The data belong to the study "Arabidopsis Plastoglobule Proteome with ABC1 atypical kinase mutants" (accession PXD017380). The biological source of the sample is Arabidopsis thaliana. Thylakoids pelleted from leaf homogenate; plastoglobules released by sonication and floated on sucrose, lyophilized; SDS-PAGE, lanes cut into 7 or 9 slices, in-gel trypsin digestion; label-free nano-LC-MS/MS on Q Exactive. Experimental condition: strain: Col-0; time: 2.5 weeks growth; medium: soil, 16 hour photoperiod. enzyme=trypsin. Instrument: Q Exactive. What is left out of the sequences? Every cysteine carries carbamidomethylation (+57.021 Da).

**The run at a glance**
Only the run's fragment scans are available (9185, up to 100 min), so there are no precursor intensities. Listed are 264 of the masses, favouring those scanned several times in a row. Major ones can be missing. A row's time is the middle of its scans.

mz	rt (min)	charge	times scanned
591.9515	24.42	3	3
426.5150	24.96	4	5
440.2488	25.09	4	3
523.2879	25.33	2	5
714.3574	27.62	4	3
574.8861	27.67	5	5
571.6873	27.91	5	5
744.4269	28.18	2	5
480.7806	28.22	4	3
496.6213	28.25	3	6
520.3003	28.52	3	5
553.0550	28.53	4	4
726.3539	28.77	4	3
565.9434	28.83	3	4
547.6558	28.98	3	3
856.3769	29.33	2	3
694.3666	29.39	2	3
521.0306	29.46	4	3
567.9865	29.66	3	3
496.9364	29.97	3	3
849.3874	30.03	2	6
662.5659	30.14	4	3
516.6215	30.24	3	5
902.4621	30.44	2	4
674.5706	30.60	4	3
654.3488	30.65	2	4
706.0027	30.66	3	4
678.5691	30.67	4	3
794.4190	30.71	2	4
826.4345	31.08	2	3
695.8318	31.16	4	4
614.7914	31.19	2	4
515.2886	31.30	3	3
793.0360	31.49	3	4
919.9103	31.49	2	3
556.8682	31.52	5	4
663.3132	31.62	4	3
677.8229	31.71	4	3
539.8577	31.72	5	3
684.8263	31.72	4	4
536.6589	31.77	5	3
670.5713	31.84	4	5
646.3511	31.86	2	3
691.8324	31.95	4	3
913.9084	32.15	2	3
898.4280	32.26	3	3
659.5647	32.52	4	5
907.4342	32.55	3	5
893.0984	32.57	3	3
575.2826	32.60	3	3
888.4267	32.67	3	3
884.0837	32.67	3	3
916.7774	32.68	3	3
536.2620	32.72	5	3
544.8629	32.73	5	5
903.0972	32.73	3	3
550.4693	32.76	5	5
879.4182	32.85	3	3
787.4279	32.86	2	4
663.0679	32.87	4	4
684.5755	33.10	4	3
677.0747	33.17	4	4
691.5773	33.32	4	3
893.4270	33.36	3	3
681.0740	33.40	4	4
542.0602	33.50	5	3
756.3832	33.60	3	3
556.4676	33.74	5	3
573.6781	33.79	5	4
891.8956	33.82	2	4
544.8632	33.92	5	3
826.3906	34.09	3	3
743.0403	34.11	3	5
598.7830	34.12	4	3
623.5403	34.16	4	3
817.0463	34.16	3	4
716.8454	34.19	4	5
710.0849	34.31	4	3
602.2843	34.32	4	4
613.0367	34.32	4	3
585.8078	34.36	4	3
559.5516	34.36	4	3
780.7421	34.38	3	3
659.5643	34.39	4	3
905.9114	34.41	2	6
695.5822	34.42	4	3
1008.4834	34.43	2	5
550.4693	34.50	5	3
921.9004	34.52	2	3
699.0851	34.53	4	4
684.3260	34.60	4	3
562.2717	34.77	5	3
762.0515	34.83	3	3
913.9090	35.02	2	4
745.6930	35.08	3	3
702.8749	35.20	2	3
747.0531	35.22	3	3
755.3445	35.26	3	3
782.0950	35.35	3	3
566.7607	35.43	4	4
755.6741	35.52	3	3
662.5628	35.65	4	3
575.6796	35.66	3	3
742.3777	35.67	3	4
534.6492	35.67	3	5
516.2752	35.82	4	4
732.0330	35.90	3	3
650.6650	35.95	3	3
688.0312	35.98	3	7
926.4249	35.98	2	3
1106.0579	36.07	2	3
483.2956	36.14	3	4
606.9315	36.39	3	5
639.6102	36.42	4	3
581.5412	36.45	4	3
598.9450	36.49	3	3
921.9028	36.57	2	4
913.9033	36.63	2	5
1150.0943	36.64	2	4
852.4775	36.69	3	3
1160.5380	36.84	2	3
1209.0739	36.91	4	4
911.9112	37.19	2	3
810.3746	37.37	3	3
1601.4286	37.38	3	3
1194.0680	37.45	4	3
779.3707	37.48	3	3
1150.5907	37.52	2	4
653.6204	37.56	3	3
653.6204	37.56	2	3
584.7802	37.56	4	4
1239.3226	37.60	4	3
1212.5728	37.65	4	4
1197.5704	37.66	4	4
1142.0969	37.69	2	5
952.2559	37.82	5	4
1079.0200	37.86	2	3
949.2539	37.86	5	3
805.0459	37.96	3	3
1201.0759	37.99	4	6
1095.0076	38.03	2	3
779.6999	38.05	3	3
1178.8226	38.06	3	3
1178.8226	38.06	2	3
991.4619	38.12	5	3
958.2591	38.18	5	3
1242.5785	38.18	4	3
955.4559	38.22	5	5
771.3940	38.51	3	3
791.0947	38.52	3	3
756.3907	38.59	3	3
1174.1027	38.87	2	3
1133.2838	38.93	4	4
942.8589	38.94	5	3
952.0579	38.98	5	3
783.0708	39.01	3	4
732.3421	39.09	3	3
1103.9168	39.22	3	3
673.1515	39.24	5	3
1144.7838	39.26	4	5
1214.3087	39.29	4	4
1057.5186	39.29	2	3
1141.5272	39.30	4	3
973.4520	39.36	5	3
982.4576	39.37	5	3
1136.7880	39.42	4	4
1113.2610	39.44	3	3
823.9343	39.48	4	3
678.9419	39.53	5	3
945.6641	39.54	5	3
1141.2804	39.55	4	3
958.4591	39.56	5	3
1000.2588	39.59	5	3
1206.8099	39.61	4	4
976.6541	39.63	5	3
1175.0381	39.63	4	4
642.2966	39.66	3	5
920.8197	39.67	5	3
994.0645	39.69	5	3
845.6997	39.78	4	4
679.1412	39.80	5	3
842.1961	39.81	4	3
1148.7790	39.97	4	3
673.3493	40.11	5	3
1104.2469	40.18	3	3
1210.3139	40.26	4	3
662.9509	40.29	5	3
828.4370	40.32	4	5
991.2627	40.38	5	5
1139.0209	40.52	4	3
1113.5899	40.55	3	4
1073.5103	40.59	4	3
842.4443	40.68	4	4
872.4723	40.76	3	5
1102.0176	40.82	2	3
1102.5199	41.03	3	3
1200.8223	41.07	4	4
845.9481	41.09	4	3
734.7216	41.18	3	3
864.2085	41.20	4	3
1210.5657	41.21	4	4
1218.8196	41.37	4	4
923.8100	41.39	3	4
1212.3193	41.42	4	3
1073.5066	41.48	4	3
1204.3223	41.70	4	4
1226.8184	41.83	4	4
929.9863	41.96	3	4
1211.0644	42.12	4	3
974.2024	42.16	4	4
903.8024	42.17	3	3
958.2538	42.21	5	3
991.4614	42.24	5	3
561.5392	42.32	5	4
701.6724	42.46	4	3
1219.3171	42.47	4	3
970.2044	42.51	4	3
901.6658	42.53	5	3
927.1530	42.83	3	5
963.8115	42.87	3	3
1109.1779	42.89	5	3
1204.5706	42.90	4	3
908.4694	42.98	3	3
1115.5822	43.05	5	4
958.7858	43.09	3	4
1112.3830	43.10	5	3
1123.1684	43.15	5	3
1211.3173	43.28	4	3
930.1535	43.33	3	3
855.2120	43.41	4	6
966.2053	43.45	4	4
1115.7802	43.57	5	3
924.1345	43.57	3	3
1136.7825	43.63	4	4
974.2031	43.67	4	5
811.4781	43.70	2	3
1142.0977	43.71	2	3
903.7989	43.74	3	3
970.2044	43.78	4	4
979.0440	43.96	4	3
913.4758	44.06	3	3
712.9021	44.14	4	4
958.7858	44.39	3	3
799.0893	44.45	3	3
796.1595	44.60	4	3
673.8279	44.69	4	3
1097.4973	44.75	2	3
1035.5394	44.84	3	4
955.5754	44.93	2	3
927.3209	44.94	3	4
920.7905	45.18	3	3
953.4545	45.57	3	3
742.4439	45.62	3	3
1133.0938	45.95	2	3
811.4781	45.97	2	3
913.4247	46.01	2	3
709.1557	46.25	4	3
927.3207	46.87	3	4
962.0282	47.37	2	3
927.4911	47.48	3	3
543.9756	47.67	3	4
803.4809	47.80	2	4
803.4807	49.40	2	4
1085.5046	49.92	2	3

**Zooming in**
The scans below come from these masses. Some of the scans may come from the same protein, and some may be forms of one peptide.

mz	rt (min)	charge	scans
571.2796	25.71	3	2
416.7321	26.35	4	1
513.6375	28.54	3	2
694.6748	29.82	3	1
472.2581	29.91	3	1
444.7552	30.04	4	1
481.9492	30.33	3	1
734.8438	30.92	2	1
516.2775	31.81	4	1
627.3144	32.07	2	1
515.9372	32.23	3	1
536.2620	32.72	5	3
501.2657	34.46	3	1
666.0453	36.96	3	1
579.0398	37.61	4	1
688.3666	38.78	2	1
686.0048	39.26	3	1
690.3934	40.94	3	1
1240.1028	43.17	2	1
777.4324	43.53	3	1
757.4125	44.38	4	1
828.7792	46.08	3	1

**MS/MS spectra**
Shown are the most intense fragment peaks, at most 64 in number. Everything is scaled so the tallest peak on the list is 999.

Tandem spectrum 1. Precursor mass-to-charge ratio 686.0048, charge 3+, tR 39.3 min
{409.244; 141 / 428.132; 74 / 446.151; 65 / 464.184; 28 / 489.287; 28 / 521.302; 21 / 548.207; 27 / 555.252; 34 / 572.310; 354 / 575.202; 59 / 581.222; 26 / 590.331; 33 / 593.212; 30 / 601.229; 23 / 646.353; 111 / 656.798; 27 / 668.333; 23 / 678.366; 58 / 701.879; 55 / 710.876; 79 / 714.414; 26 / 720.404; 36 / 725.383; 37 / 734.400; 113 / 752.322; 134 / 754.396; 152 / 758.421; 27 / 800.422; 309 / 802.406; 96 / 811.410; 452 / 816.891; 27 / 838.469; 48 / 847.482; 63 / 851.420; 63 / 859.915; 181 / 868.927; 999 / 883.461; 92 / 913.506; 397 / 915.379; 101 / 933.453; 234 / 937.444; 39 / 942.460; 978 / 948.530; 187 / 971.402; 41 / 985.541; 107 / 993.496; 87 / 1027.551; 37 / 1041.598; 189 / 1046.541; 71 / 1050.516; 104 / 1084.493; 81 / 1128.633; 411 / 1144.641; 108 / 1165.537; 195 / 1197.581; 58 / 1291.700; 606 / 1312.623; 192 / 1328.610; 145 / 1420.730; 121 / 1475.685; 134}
Peptide call: ATFDNSEYSKLIDYYVK
Confidence: near certain
Alternative assignments: nothing close
From: Sedoheptulose-1,7-bisphosphatase, chloroplastic (At3g55800, P46283)
Ions assigned:
y3: 409.244
y4: 572.310
y6: 800.422
y7: 913.506
y8: 1041.598
y8++: 521.302
y9: 1128.633
y10: 1291.700
y10++: 646.353
y11: 1420.730
y11++: 710.876
y12++: 754.396
y13++: 811.410
y14++: 868.927
y15++: 942.460
y13-H2O++: 802.406
y14-H2O++: 859.915
y15-H2O++: 933.453
internal-DNSE: 446.151

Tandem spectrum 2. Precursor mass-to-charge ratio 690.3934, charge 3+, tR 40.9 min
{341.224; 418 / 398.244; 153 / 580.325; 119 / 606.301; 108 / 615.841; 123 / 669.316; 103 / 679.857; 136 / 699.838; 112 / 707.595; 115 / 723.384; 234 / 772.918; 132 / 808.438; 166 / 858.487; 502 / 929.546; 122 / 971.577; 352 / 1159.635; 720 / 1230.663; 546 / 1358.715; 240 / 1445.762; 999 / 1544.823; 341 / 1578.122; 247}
Peptide call: LINIAVSGAAGMISNHLLFK
Confidence: very likely
Alternative assignments: nothing close
From: Malate dehydrogenase [NADP], chloroplastic (At5g58330, Q8H1E2)
Ions assigned:
y7: 858.487
y8: 971.577
y10: 1159.635
y10++: 580.325
y11: 1230.663
y11++: 615.841
y13: 1358.715
y13++: 679.857
y14: 1445.762
y14++: 723.384
y15: 1544.823
y15++: 772.918
y16++: 808.438
b3: 341.224
internal-NIAV: 398.244

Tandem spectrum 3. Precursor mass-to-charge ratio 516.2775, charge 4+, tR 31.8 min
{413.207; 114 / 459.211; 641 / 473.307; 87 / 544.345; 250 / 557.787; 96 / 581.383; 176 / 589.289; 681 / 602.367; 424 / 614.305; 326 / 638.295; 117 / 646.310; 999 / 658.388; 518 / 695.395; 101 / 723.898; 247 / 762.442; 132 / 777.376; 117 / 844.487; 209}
Peptide call: KPGM(ox)TRDDLFNINANIVK
Confidence: very likely
Alternative assignments: nothing close
From: Malate dehydrogenase, chloroplastic (At3g47520, Q9SN86)
Ions assigned:
y4: 473.307
y5: 544.345
y6: 658.388
b8++: 459.211
b10++: 589.289
b11++: 646.310

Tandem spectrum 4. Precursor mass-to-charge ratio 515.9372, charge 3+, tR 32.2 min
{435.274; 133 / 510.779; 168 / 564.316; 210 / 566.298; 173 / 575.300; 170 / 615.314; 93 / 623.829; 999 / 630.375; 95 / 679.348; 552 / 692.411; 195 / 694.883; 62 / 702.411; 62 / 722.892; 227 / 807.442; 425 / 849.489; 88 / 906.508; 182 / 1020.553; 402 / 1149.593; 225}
Peptide call: GLEPENVDKEFLR
Confidence: near certain
Alternative assignments: nothing close
From: Phosphoribosylaminoimidazole-succinocarboxamide synthase, chloroplastic (PUR7, P38025)
Ions assigned:
y3: 435.274
y4: 564.316
y5: 692.411
y6: 807.442
y7: 906.508
y8: 1020.553
y8++: 510.779
y9: 1149.593
y9++: 575.300
y10++: 623.829
y9-H2O++: 566.298
y10-NH3++: 615.314
y11-H2O++: 679.348

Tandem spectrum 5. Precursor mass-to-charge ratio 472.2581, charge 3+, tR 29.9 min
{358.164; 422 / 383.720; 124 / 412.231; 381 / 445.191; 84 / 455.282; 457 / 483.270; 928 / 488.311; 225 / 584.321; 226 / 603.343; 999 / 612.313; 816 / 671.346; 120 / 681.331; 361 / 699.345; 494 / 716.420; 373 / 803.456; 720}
Peptide call: ARPSAESLDELVK
Confidence: near certain
Alternative assignments: nothing close
From: Monodehydroascorbate reductase 1, peroxisomal (MDAR1, Q9LFA3)
Ions assigned:
y4: 488.311
y5: 603.343
y6: 716.420
y7: 803.456
b4: 412.231
b5: 483.270
b6: 612.313
b7: 699.345
b7-H2O: 681.331
a6: 584.321
internal-LDE: 358.164

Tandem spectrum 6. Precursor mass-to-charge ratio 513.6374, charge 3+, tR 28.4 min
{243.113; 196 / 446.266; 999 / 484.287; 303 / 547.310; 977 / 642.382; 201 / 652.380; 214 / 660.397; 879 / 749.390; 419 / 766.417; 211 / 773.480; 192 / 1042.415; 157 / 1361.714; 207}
Peptide call: NQKLPANILTPTTK
Confidence: near certain
Alternative assignments: nothing close
From: Phosphoribosylaminoimidazole-succinocarboxamide synthase, chloroplastic (PUR7, P38025)
Ions assigned:
y4: 446.266
y5: 547.310
y6: 660.397
y7: 773.480
b2: 243.113
b4: 484.287
b6: 652.380
b7: 766.417
y6-H2O: 642.382
b7-NH3: 749.390

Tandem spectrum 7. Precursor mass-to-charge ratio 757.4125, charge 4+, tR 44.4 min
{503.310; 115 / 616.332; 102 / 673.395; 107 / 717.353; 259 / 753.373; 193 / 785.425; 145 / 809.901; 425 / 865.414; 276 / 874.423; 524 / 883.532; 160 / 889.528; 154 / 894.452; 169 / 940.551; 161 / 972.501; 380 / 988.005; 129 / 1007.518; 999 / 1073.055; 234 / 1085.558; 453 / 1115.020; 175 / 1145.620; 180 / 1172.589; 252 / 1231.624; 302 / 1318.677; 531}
Peptide call: LLFEVAPLGLLIENAGGFSSDGHKSVLDK
Confidence: very likely
Alternative assignments: nothing close
From: Sedoheptulose-1,7-bisphosphatase, chloroplastic (At3g55800, P46283)
Ions assigned:
y10: 1085.558
y11: 1172.589
y14++: 717.353
y16++: 809.901
y17++: 874.423
y23+++: 785.425
b6: 673.395
b8: 883.532
b9: 940.551
y17-H2O++: 865.414
y26-NH3++: 1318.677

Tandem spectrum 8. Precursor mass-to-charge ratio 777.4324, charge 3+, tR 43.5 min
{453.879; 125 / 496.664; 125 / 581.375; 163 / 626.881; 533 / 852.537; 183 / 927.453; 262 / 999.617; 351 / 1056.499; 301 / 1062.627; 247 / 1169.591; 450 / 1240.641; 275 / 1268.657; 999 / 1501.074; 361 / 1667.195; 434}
Peptide call: ARPSAESLDELVKQGISFAAKI
Confidence: toss-up
Alternative assignments: nothing close
From: Monodehydroascorbate reductase 1, peroxisomal (MDAR1, Q9LFA3), if the peptide is right
Ions assigned:
y10: 1062.627
b9: 927.453
b10: 1056.499
b11: 1169.591
b12: 1268.657

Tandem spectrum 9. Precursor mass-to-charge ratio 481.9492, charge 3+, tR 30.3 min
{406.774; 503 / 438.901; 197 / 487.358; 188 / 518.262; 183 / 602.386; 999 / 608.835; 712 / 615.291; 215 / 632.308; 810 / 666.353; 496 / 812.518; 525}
Peptide call: M(ox)KELNPLDVLKK
Confidence: very likely
Alternative assignments: nothing close
From: Indole-3-glycerol phosphate synthase, chloroplastic (IGPS, P49572)
Ions assigned:
y4: 487.358
y5: 602.386
y7: 812.518
b4: 518.262
b5: 632.308
b5-NH3: 615.291

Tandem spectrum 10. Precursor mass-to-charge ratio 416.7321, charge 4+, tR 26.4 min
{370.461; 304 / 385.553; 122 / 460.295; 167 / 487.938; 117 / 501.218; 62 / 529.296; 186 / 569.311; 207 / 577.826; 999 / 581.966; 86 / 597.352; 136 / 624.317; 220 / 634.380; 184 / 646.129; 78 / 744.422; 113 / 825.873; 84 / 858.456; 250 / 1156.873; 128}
Peptide call: NAPNIPAKNFHALTR
Confidence: near certain
Alternative assignments: nothing close
From: Malate dehydrogenase [NADP], chloroplastic (At5g58330, Q8H1E2)
Ions assigned:
y4: 460.295
y5: 597.352
y6: 744.422
y7: 858.456
y9++: 529.296
y10++: 577.826
y10+++: 385.553
y11++: 634.380
y13++++: 370.461
y10-NH3++: 569.311

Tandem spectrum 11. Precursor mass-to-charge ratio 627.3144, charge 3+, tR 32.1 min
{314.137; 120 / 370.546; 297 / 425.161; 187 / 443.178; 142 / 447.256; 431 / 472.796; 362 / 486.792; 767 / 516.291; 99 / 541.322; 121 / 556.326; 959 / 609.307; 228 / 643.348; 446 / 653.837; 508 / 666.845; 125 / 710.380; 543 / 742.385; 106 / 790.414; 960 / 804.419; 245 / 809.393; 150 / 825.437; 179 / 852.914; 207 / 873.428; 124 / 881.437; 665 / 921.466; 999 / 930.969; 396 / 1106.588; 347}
Peptide call: ETTEIAEGKMFSPGNLR
Confidence: very likely
Alternative assignments: nothing close
From: Sedoheptulose-1,7-bisphosphatase, chloroplastic (At3g55800, P46283)
Ions assigned:
y5: 556.326
y6: 643.348
y8: 921.466
y10: 1106.588
y12++: 653.837
y13++: 710.380
y11-H2O++: 609.307
b3-H2O: 314.137
b4-H2O: 443.178

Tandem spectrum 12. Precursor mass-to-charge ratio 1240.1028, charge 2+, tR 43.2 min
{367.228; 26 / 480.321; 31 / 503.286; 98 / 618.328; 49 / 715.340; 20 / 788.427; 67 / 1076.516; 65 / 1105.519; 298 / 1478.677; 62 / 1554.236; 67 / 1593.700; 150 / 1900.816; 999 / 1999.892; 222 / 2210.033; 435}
Peptide call: GLVPLVGSYDESWCQGLDGLASR
Confidence: very likely
Alternative assignments: nothing close
From: Fructose-bisphosphate aldolase 1, chloroplastic (FBA1, Q9SJU4)
Ions assigned:
y6: 618.328
y8: 788.427
y10: 1076.516
y13: 1478.677
y14: 1593.700
y17: 1900.816
y18: 1999.892
y20: 2210.033
y20++: 1105.519
b4: 367.228
b5: 480.321

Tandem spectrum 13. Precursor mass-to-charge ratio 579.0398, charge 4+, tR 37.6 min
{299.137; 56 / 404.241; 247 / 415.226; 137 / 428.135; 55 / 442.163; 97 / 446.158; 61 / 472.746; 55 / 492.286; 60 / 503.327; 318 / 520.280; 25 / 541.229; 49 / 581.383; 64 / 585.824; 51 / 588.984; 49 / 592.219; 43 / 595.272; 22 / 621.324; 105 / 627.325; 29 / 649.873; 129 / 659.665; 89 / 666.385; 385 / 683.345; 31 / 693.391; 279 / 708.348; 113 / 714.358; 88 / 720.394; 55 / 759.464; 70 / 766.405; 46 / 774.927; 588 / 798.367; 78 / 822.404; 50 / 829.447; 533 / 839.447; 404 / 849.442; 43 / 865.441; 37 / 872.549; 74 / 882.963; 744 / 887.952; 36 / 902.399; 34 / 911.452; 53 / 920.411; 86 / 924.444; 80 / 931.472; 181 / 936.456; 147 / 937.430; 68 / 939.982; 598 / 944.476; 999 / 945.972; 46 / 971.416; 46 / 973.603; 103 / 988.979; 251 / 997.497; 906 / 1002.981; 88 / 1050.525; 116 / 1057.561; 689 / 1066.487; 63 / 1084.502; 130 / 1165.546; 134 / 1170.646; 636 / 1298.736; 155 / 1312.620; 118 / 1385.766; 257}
Relative to scan 1, the neutral mass is about 257.14 Da heavier. Moved by the same mass: scan 1's y3 to 666.385 (y5 here), y4 to 829.447 (y6 here), y6 to 1057.561 (y8 here), y7 to 1170.646 (y9 here), y8 to 1298.736 (y10 here).
Peptide call: ATFDNSEYSKLIDYYVKEK
Confidence: near certain
Alternative assignments: nothing close
From: Sedoheptulose-1,7-bisphosphatase, chloroplastic (At3g55800, P46283)
Ions assigned:
y4: 503.327
y5: 666.385
y6: 829.447
y6++: 415.226
y7: 944.476
y7++: 472.746
y8: 1057.561
y9: 1170.646
y9++: 585.824
y10: 1298.736
y10++: 649.873
y11: 1385.766
y11++: 693.391
y12++: 774.927
y13++: 839.447
y14++: 882.963
y14+++: 588.984
y15++: 939.982
y16++: 997.497
y17+++: 714.358
y8-H2O++: 520.280
y12-NH3++: 766.405
y15-NH3++: 931.472
y16-NH3++: 988.979
internal-DYY: 442.163
internal-YSKL: 492.286
internal-DYYV: 541.229

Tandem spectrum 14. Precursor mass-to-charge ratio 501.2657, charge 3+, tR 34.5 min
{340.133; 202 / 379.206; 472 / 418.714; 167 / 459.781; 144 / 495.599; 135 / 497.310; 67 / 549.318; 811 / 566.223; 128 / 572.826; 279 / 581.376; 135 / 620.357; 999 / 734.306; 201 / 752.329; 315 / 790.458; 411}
Peptide call: QNDPEKGIAGLFGR
Confidence: very likely
Alternative assignments: nothing close
From: Indole-3-glycerol phosphate synthase, chloroplastic (IGPS, P49572)
Ions assigned:
y3: 379.206
y5: 549.318
y6: 620.357
y8: 790.458
y9++: 459.781
y11++: 572.826
b5-H2O: 566.223
b7-NH3: 752.329

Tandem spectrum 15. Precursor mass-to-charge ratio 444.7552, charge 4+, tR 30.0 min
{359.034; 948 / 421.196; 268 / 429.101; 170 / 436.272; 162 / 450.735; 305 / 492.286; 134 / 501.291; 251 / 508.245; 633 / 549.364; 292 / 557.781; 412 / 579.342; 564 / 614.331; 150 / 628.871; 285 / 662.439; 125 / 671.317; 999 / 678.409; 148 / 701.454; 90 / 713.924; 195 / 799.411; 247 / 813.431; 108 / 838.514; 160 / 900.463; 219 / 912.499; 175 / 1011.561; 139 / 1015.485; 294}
Peptide call: KHGLILVDTKYEFGR
Confidence: very likely
Alternative assignments: nothing close
From: Phosphoribosylaminoimidazole-succinocarboxamide synthase, chloroplastic (PUR7, P38025)
Ions assigned:
y4: 508.245
y5: 671.317
y6: 799.411
y7: 900.463
y7++: 450.735
y8: 1015.485
y9++: 557.781
y10++: 614.331
b4: 436.272
b5: 549.364
b6: 662.439

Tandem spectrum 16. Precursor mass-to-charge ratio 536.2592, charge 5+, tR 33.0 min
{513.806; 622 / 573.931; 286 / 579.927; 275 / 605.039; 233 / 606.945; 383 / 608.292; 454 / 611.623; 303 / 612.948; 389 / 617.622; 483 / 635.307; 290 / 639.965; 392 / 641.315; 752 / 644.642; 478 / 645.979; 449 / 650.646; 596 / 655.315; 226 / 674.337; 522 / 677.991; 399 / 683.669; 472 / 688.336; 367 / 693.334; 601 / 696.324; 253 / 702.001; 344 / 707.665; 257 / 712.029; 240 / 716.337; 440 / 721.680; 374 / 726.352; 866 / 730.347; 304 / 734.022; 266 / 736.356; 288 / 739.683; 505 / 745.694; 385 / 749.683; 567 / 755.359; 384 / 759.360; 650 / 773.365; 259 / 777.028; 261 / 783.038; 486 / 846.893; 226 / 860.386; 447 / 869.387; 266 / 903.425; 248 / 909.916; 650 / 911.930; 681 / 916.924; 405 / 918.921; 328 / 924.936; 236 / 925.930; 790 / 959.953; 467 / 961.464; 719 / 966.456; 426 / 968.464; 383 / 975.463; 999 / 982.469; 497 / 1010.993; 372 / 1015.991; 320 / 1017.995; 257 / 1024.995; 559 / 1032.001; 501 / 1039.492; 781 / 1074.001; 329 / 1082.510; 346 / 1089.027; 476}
Peptide call: no reliable match

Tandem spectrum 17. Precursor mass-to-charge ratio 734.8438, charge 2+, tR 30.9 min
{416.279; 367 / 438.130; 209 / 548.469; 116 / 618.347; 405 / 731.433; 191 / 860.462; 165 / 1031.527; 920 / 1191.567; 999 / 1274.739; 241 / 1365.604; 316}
Peptide call: NYCGNELSDGLVK
Confidence: near certain
Alternative assignments: nothing close
From: Phosphoribosylaminoimidazole-succinocarboxamide synthase, chloroplastic (PUR7, P38025)
Ions assigned:
y4: 416.279
y6: 618.347
y7: 731.433
y8: 860.462
y10: 1031.527
y11: 1191.567

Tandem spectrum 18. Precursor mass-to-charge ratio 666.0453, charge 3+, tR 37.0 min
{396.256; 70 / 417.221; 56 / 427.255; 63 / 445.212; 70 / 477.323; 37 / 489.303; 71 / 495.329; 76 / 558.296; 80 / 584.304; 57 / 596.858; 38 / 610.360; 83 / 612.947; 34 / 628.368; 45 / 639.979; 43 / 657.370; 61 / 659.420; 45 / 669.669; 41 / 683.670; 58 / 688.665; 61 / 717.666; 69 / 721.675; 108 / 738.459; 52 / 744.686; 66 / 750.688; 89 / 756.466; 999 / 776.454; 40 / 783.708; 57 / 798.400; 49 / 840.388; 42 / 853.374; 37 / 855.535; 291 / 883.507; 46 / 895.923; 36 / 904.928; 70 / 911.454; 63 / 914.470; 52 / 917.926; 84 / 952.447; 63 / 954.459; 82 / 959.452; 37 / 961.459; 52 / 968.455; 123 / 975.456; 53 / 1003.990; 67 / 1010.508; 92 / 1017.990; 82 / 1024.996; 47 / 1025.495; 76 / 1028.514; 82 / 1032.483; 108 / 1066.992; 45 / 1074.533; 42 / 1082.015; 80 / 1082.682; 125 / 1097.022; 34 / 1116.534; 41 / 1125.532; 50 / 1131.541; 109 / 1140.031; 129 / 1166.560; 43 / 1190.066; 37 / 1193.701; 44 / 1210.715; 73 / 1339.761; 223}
Peptide call: MVDVLVEQNIVPGIKVDK
Confidence: near certain
Alternative assignments: nothing close
From: Fructose-bisphosphate aldolase 1, chloroplastic (FBA1, Q9SJU4) (or a close relative)
Ions assigned:
y4: 489.303
y6: 659.420
y7: 756.466
y8: 855.535
y11: 1210.715
y12: 1339.761
y14++: 776.454
y16++: 883.507
b4: 445.212
b5: 558.296
b6: 657.370
b8: 914.470
b9: 1028.514
y7-H2O: 738.459
y11-NH3: 1193.701
y11-H2O++: 596.858
b9-H2O: 1010.508
a4: 417.221
internal-VDVL: 427.255
internal-PGIKV: 495.329
internal-PGIKVD: 610.360

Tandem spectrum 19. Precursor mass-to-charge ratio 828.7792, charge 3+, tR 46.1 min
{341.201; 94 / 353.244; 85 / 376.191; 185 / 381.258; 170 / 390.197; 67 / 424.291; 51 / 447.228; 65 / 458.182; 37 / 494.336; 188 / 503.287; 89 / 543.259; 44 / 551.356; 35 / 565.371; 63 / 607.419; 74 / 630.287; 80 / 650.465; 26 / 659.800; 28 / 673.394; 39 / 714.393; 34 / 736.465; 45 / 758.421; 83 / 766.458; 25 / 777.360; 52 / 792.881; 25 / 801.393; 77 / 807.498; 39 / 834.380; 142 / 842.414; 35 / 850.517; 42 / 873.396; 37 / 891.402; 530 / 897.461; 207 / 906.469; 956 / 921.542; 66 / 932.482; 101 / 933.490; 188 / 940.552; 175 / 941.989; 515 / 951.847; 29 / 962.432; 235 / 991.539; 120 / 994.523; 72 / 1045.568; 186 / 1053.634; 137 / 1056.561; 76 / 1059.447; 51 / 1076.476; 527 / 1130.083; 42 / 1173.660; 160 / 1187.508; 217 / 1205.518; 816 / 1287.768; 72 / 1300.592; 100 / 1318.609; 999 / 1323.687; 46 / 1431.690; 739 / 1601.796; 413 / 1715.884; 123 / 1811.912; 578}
Compared with scan 7, this peptide measures about 542.31 Da lighter. Shared peaks include that scan's b6 and b9. Moved by the same mass: that scan's y10 to 543.259 (y5 here), y11 to 630.287 (y6 here).
Peptide call: LLFEVAPLGLLIENAGGFSSDGHK
Confidence: near certain
Alternative assignments: nothing close
From: Sedoheptulose-1,7-bisphosphatase, chloroplastic (At3g55800, P46283)
Ions assigned:
y5: 543.259
y6: 630.287
y7: 777.360
y8: 834.380
y9: 891.402
y10: 962.432
y11: 1076.476
y12: 1205.518
y13: 1318.609
y13++: 659.800
y14: 1431.690
y16: 1601.796
y16++: 801.393
y18: 1811.912
y18++: 906.469
y19++: 941.989
y20++: 991.539
b4: 503.287
b6: 673.394
b9: 940.552
b10: 1053.634
y9-H2O: 873.396
y11-NH3: 1059.447
y12-H2O: 1187.508
y13-H2O: 1300.592
y16-NH3++: 792.881
y18-H2O++: 897.461
y19-NH3++: 933.490
internal-FEVA: 447.228
internal-PLGLL: 494.336
internal-PLGLLI: 607.419
Likely interfering peptide: IITHPNFNGNTLDNDIMLIKLSSPATLNSR (4+, m/z 828.19): y7 758.421, y9 932.482, y10 1045.568, y11 1173.660

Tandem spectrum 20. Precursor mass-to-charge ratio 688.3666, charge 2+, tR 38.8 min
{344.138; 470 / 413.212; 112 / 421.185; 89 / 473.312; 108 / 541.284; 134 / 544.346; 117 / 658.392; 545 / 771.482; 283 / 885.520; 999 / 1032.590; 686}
Relative to scan 3, the neutral mass is about 686.36 Da lighter. Recurring here: that scan's y4, y5 and y6.
Peptide call: DDLFNINANIVK
Confidence: near certain
Alternative assignments: nothing close
From: Malate dehydrogenase, chloroplastic (At3g47520, Q9SN86)
Ions assigned:
y4: 473.312
y5: 544.346
y6: 658.392
y7: 771.482
y8: 885.520
y9: 1032.590

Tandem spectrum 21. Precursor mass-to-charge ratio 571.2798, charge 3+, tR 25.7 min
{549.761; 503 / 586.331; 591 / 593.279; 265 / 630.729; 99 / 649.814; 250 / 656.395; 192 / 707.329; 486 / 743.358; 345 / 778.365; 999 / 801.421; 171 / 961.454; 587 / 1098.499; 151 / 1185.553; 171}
Peptide call: GVAADLSHCNTPSQVR
Confidence: near certain
Alternative assignments: nothing close
From: Malate dehydrogenase, chloroplastic (At3g47520, Q9SN86)
Ions assigned:
y5: 586.331
y7: 801.421
y8: 961.454
y9: 1098.499
y9++: 549.761
y10: 1185.553
y10++: 593.279
y11++: 649.814
y12++: 707.329
y14++: 778.365

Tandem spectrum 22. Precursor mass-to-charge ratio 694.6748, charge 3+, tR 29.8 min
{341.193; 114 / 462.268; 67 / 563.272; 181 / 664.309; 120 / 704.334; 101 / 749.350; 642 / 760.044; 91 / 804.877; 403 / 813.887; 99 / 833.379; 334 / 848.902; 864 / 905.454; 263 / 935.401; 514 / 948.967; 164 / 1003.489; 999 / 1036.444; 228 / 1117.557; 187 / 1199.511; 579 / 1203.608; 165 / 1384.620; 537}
Peptide call: ANSLAQLGKYTGEGESEEAK
Confidence: near certain
Alternative assignments: nothing close
From: Fructose-bisphosphate aldolase 1, chloroplastic (FBA1, Q9SJU4) (or a close relative)
Ions assigned:
y5: 563.272
y9: 935.401
y10: 1036.444
y11: 1199.511
y12++: 664.309
y13: 1384.620
y14++: 749.350
y16++: 848.902
y17++: 905.454
y18++: 948.967
y15-NH3++: 804.877
Likely interfering peptide: LASIGLENTEANR (2+, m/z 694.37): y6 704.334, y7 833.379, y9 1003.489, y11 1203.608

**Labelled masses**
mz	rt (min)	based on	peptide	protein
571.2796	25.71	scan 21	GVAADLSHCNTPSQVR	At3g47520
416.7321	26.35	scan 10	NAPNIPAKNFHALTR	At5g58330
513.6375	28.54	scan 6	NQKLPANILTPTTK	PUR7
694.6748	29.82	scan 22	ANSLAQLGKYTGEGESEEAK	FBA1 (or a close relative)
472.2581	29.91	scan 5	ARPSAESLDELVK	MDAR1
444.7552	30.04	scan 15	KHGLILVDTKYEFGR	PUR7
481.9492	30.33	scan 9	M(ox)KELNPLDVLKK	IGPS
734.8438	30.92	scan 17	NYCGNELSDGLVK	PUR7
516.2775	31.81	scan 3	KPGM(ox)TRDDLFNINANIVK	At3g47520
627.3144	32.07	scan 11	ETTEIAEGKMFSPGNLR	At3g55800
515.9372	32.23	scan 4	GLEPENVDKEFLR	PUR7
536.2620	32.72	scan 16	unassigned	-
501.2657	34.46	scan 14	QNDPEKGIAGLFGR	IGPS
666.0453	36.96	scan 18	MVDVLVEQNIVPGIKVDK	FBA1 (or a close relative)
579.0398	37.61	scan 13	ATFDNSEYSKLIDYYVKEK	At3g55800
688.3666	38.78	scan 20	DDLFNINANIVK	At3g47520
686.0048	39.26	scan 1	ATFDNSEYSKLIDYYVK	At3g55800
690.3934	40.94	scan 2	LINIAVSGAAGMISNHLLFK	At5g58330
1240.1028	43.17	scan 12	GLVPLVGSYDESWCQGLDGLASR	FBA1
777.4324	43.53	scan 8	ARPSAESLDELVKQGISFAAKI (uncertain)	MDAR1, if the peptide is right
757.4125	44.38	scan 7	LLFEVAPLGLLIENAGGFSSDGHKSVLDK	At3g55800
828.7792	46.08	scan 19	LLFEVAPLGLLIENAGGFSSDGHK	At3g55800

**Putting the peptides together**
- Scans 1, 7, 11, 13 and 19: 5 peptides of Sedoheptulose-1,7-bisphosphatase, chloroplastic (At3g55800, P46283). These scans cover residues 251-286 and 324-352 of its 393 residues.
- Scans 2 and 10: 2 peptides of Malate dehydrogenase [NADP], chloroplastic (At5g58330, Q8H1E2). These scans cover residues 99-118 and 238-252 of its 443 residues.
- Scans 3, 20 and 21: 3 peptides of Malate dehydrogenase, chloroplastic (At3g47520, Q9SN86). These scans cover residues 121-136 and 163-180 of its 403 residues.
- Scans 4, 6, 15 and 17: 4 peptides of Phosphoribosylaminoimidazole-succinocarboxamide synthase, chloroplastic (PUR7, P38025). These scans cover residues 213-239, 283-297 and 330-342 of its 411 residues.
- Scans 9 and 14: 2 peptides of Indole-3-glycerol phosphate synthase, chloroplastic (IGPS, P49572). These scans cover residues 144-155 and 384-397 of its 402 residues.
- Scans 12, 18 and 22: 3 peptides of Fructose-bisphosphate aldolase 1, chloroplastic (FBA1, Q9SJU4). These scans cover residues 133-173 and 370-389 of its 399 residues. 2 of the peptides could also come from a close relative.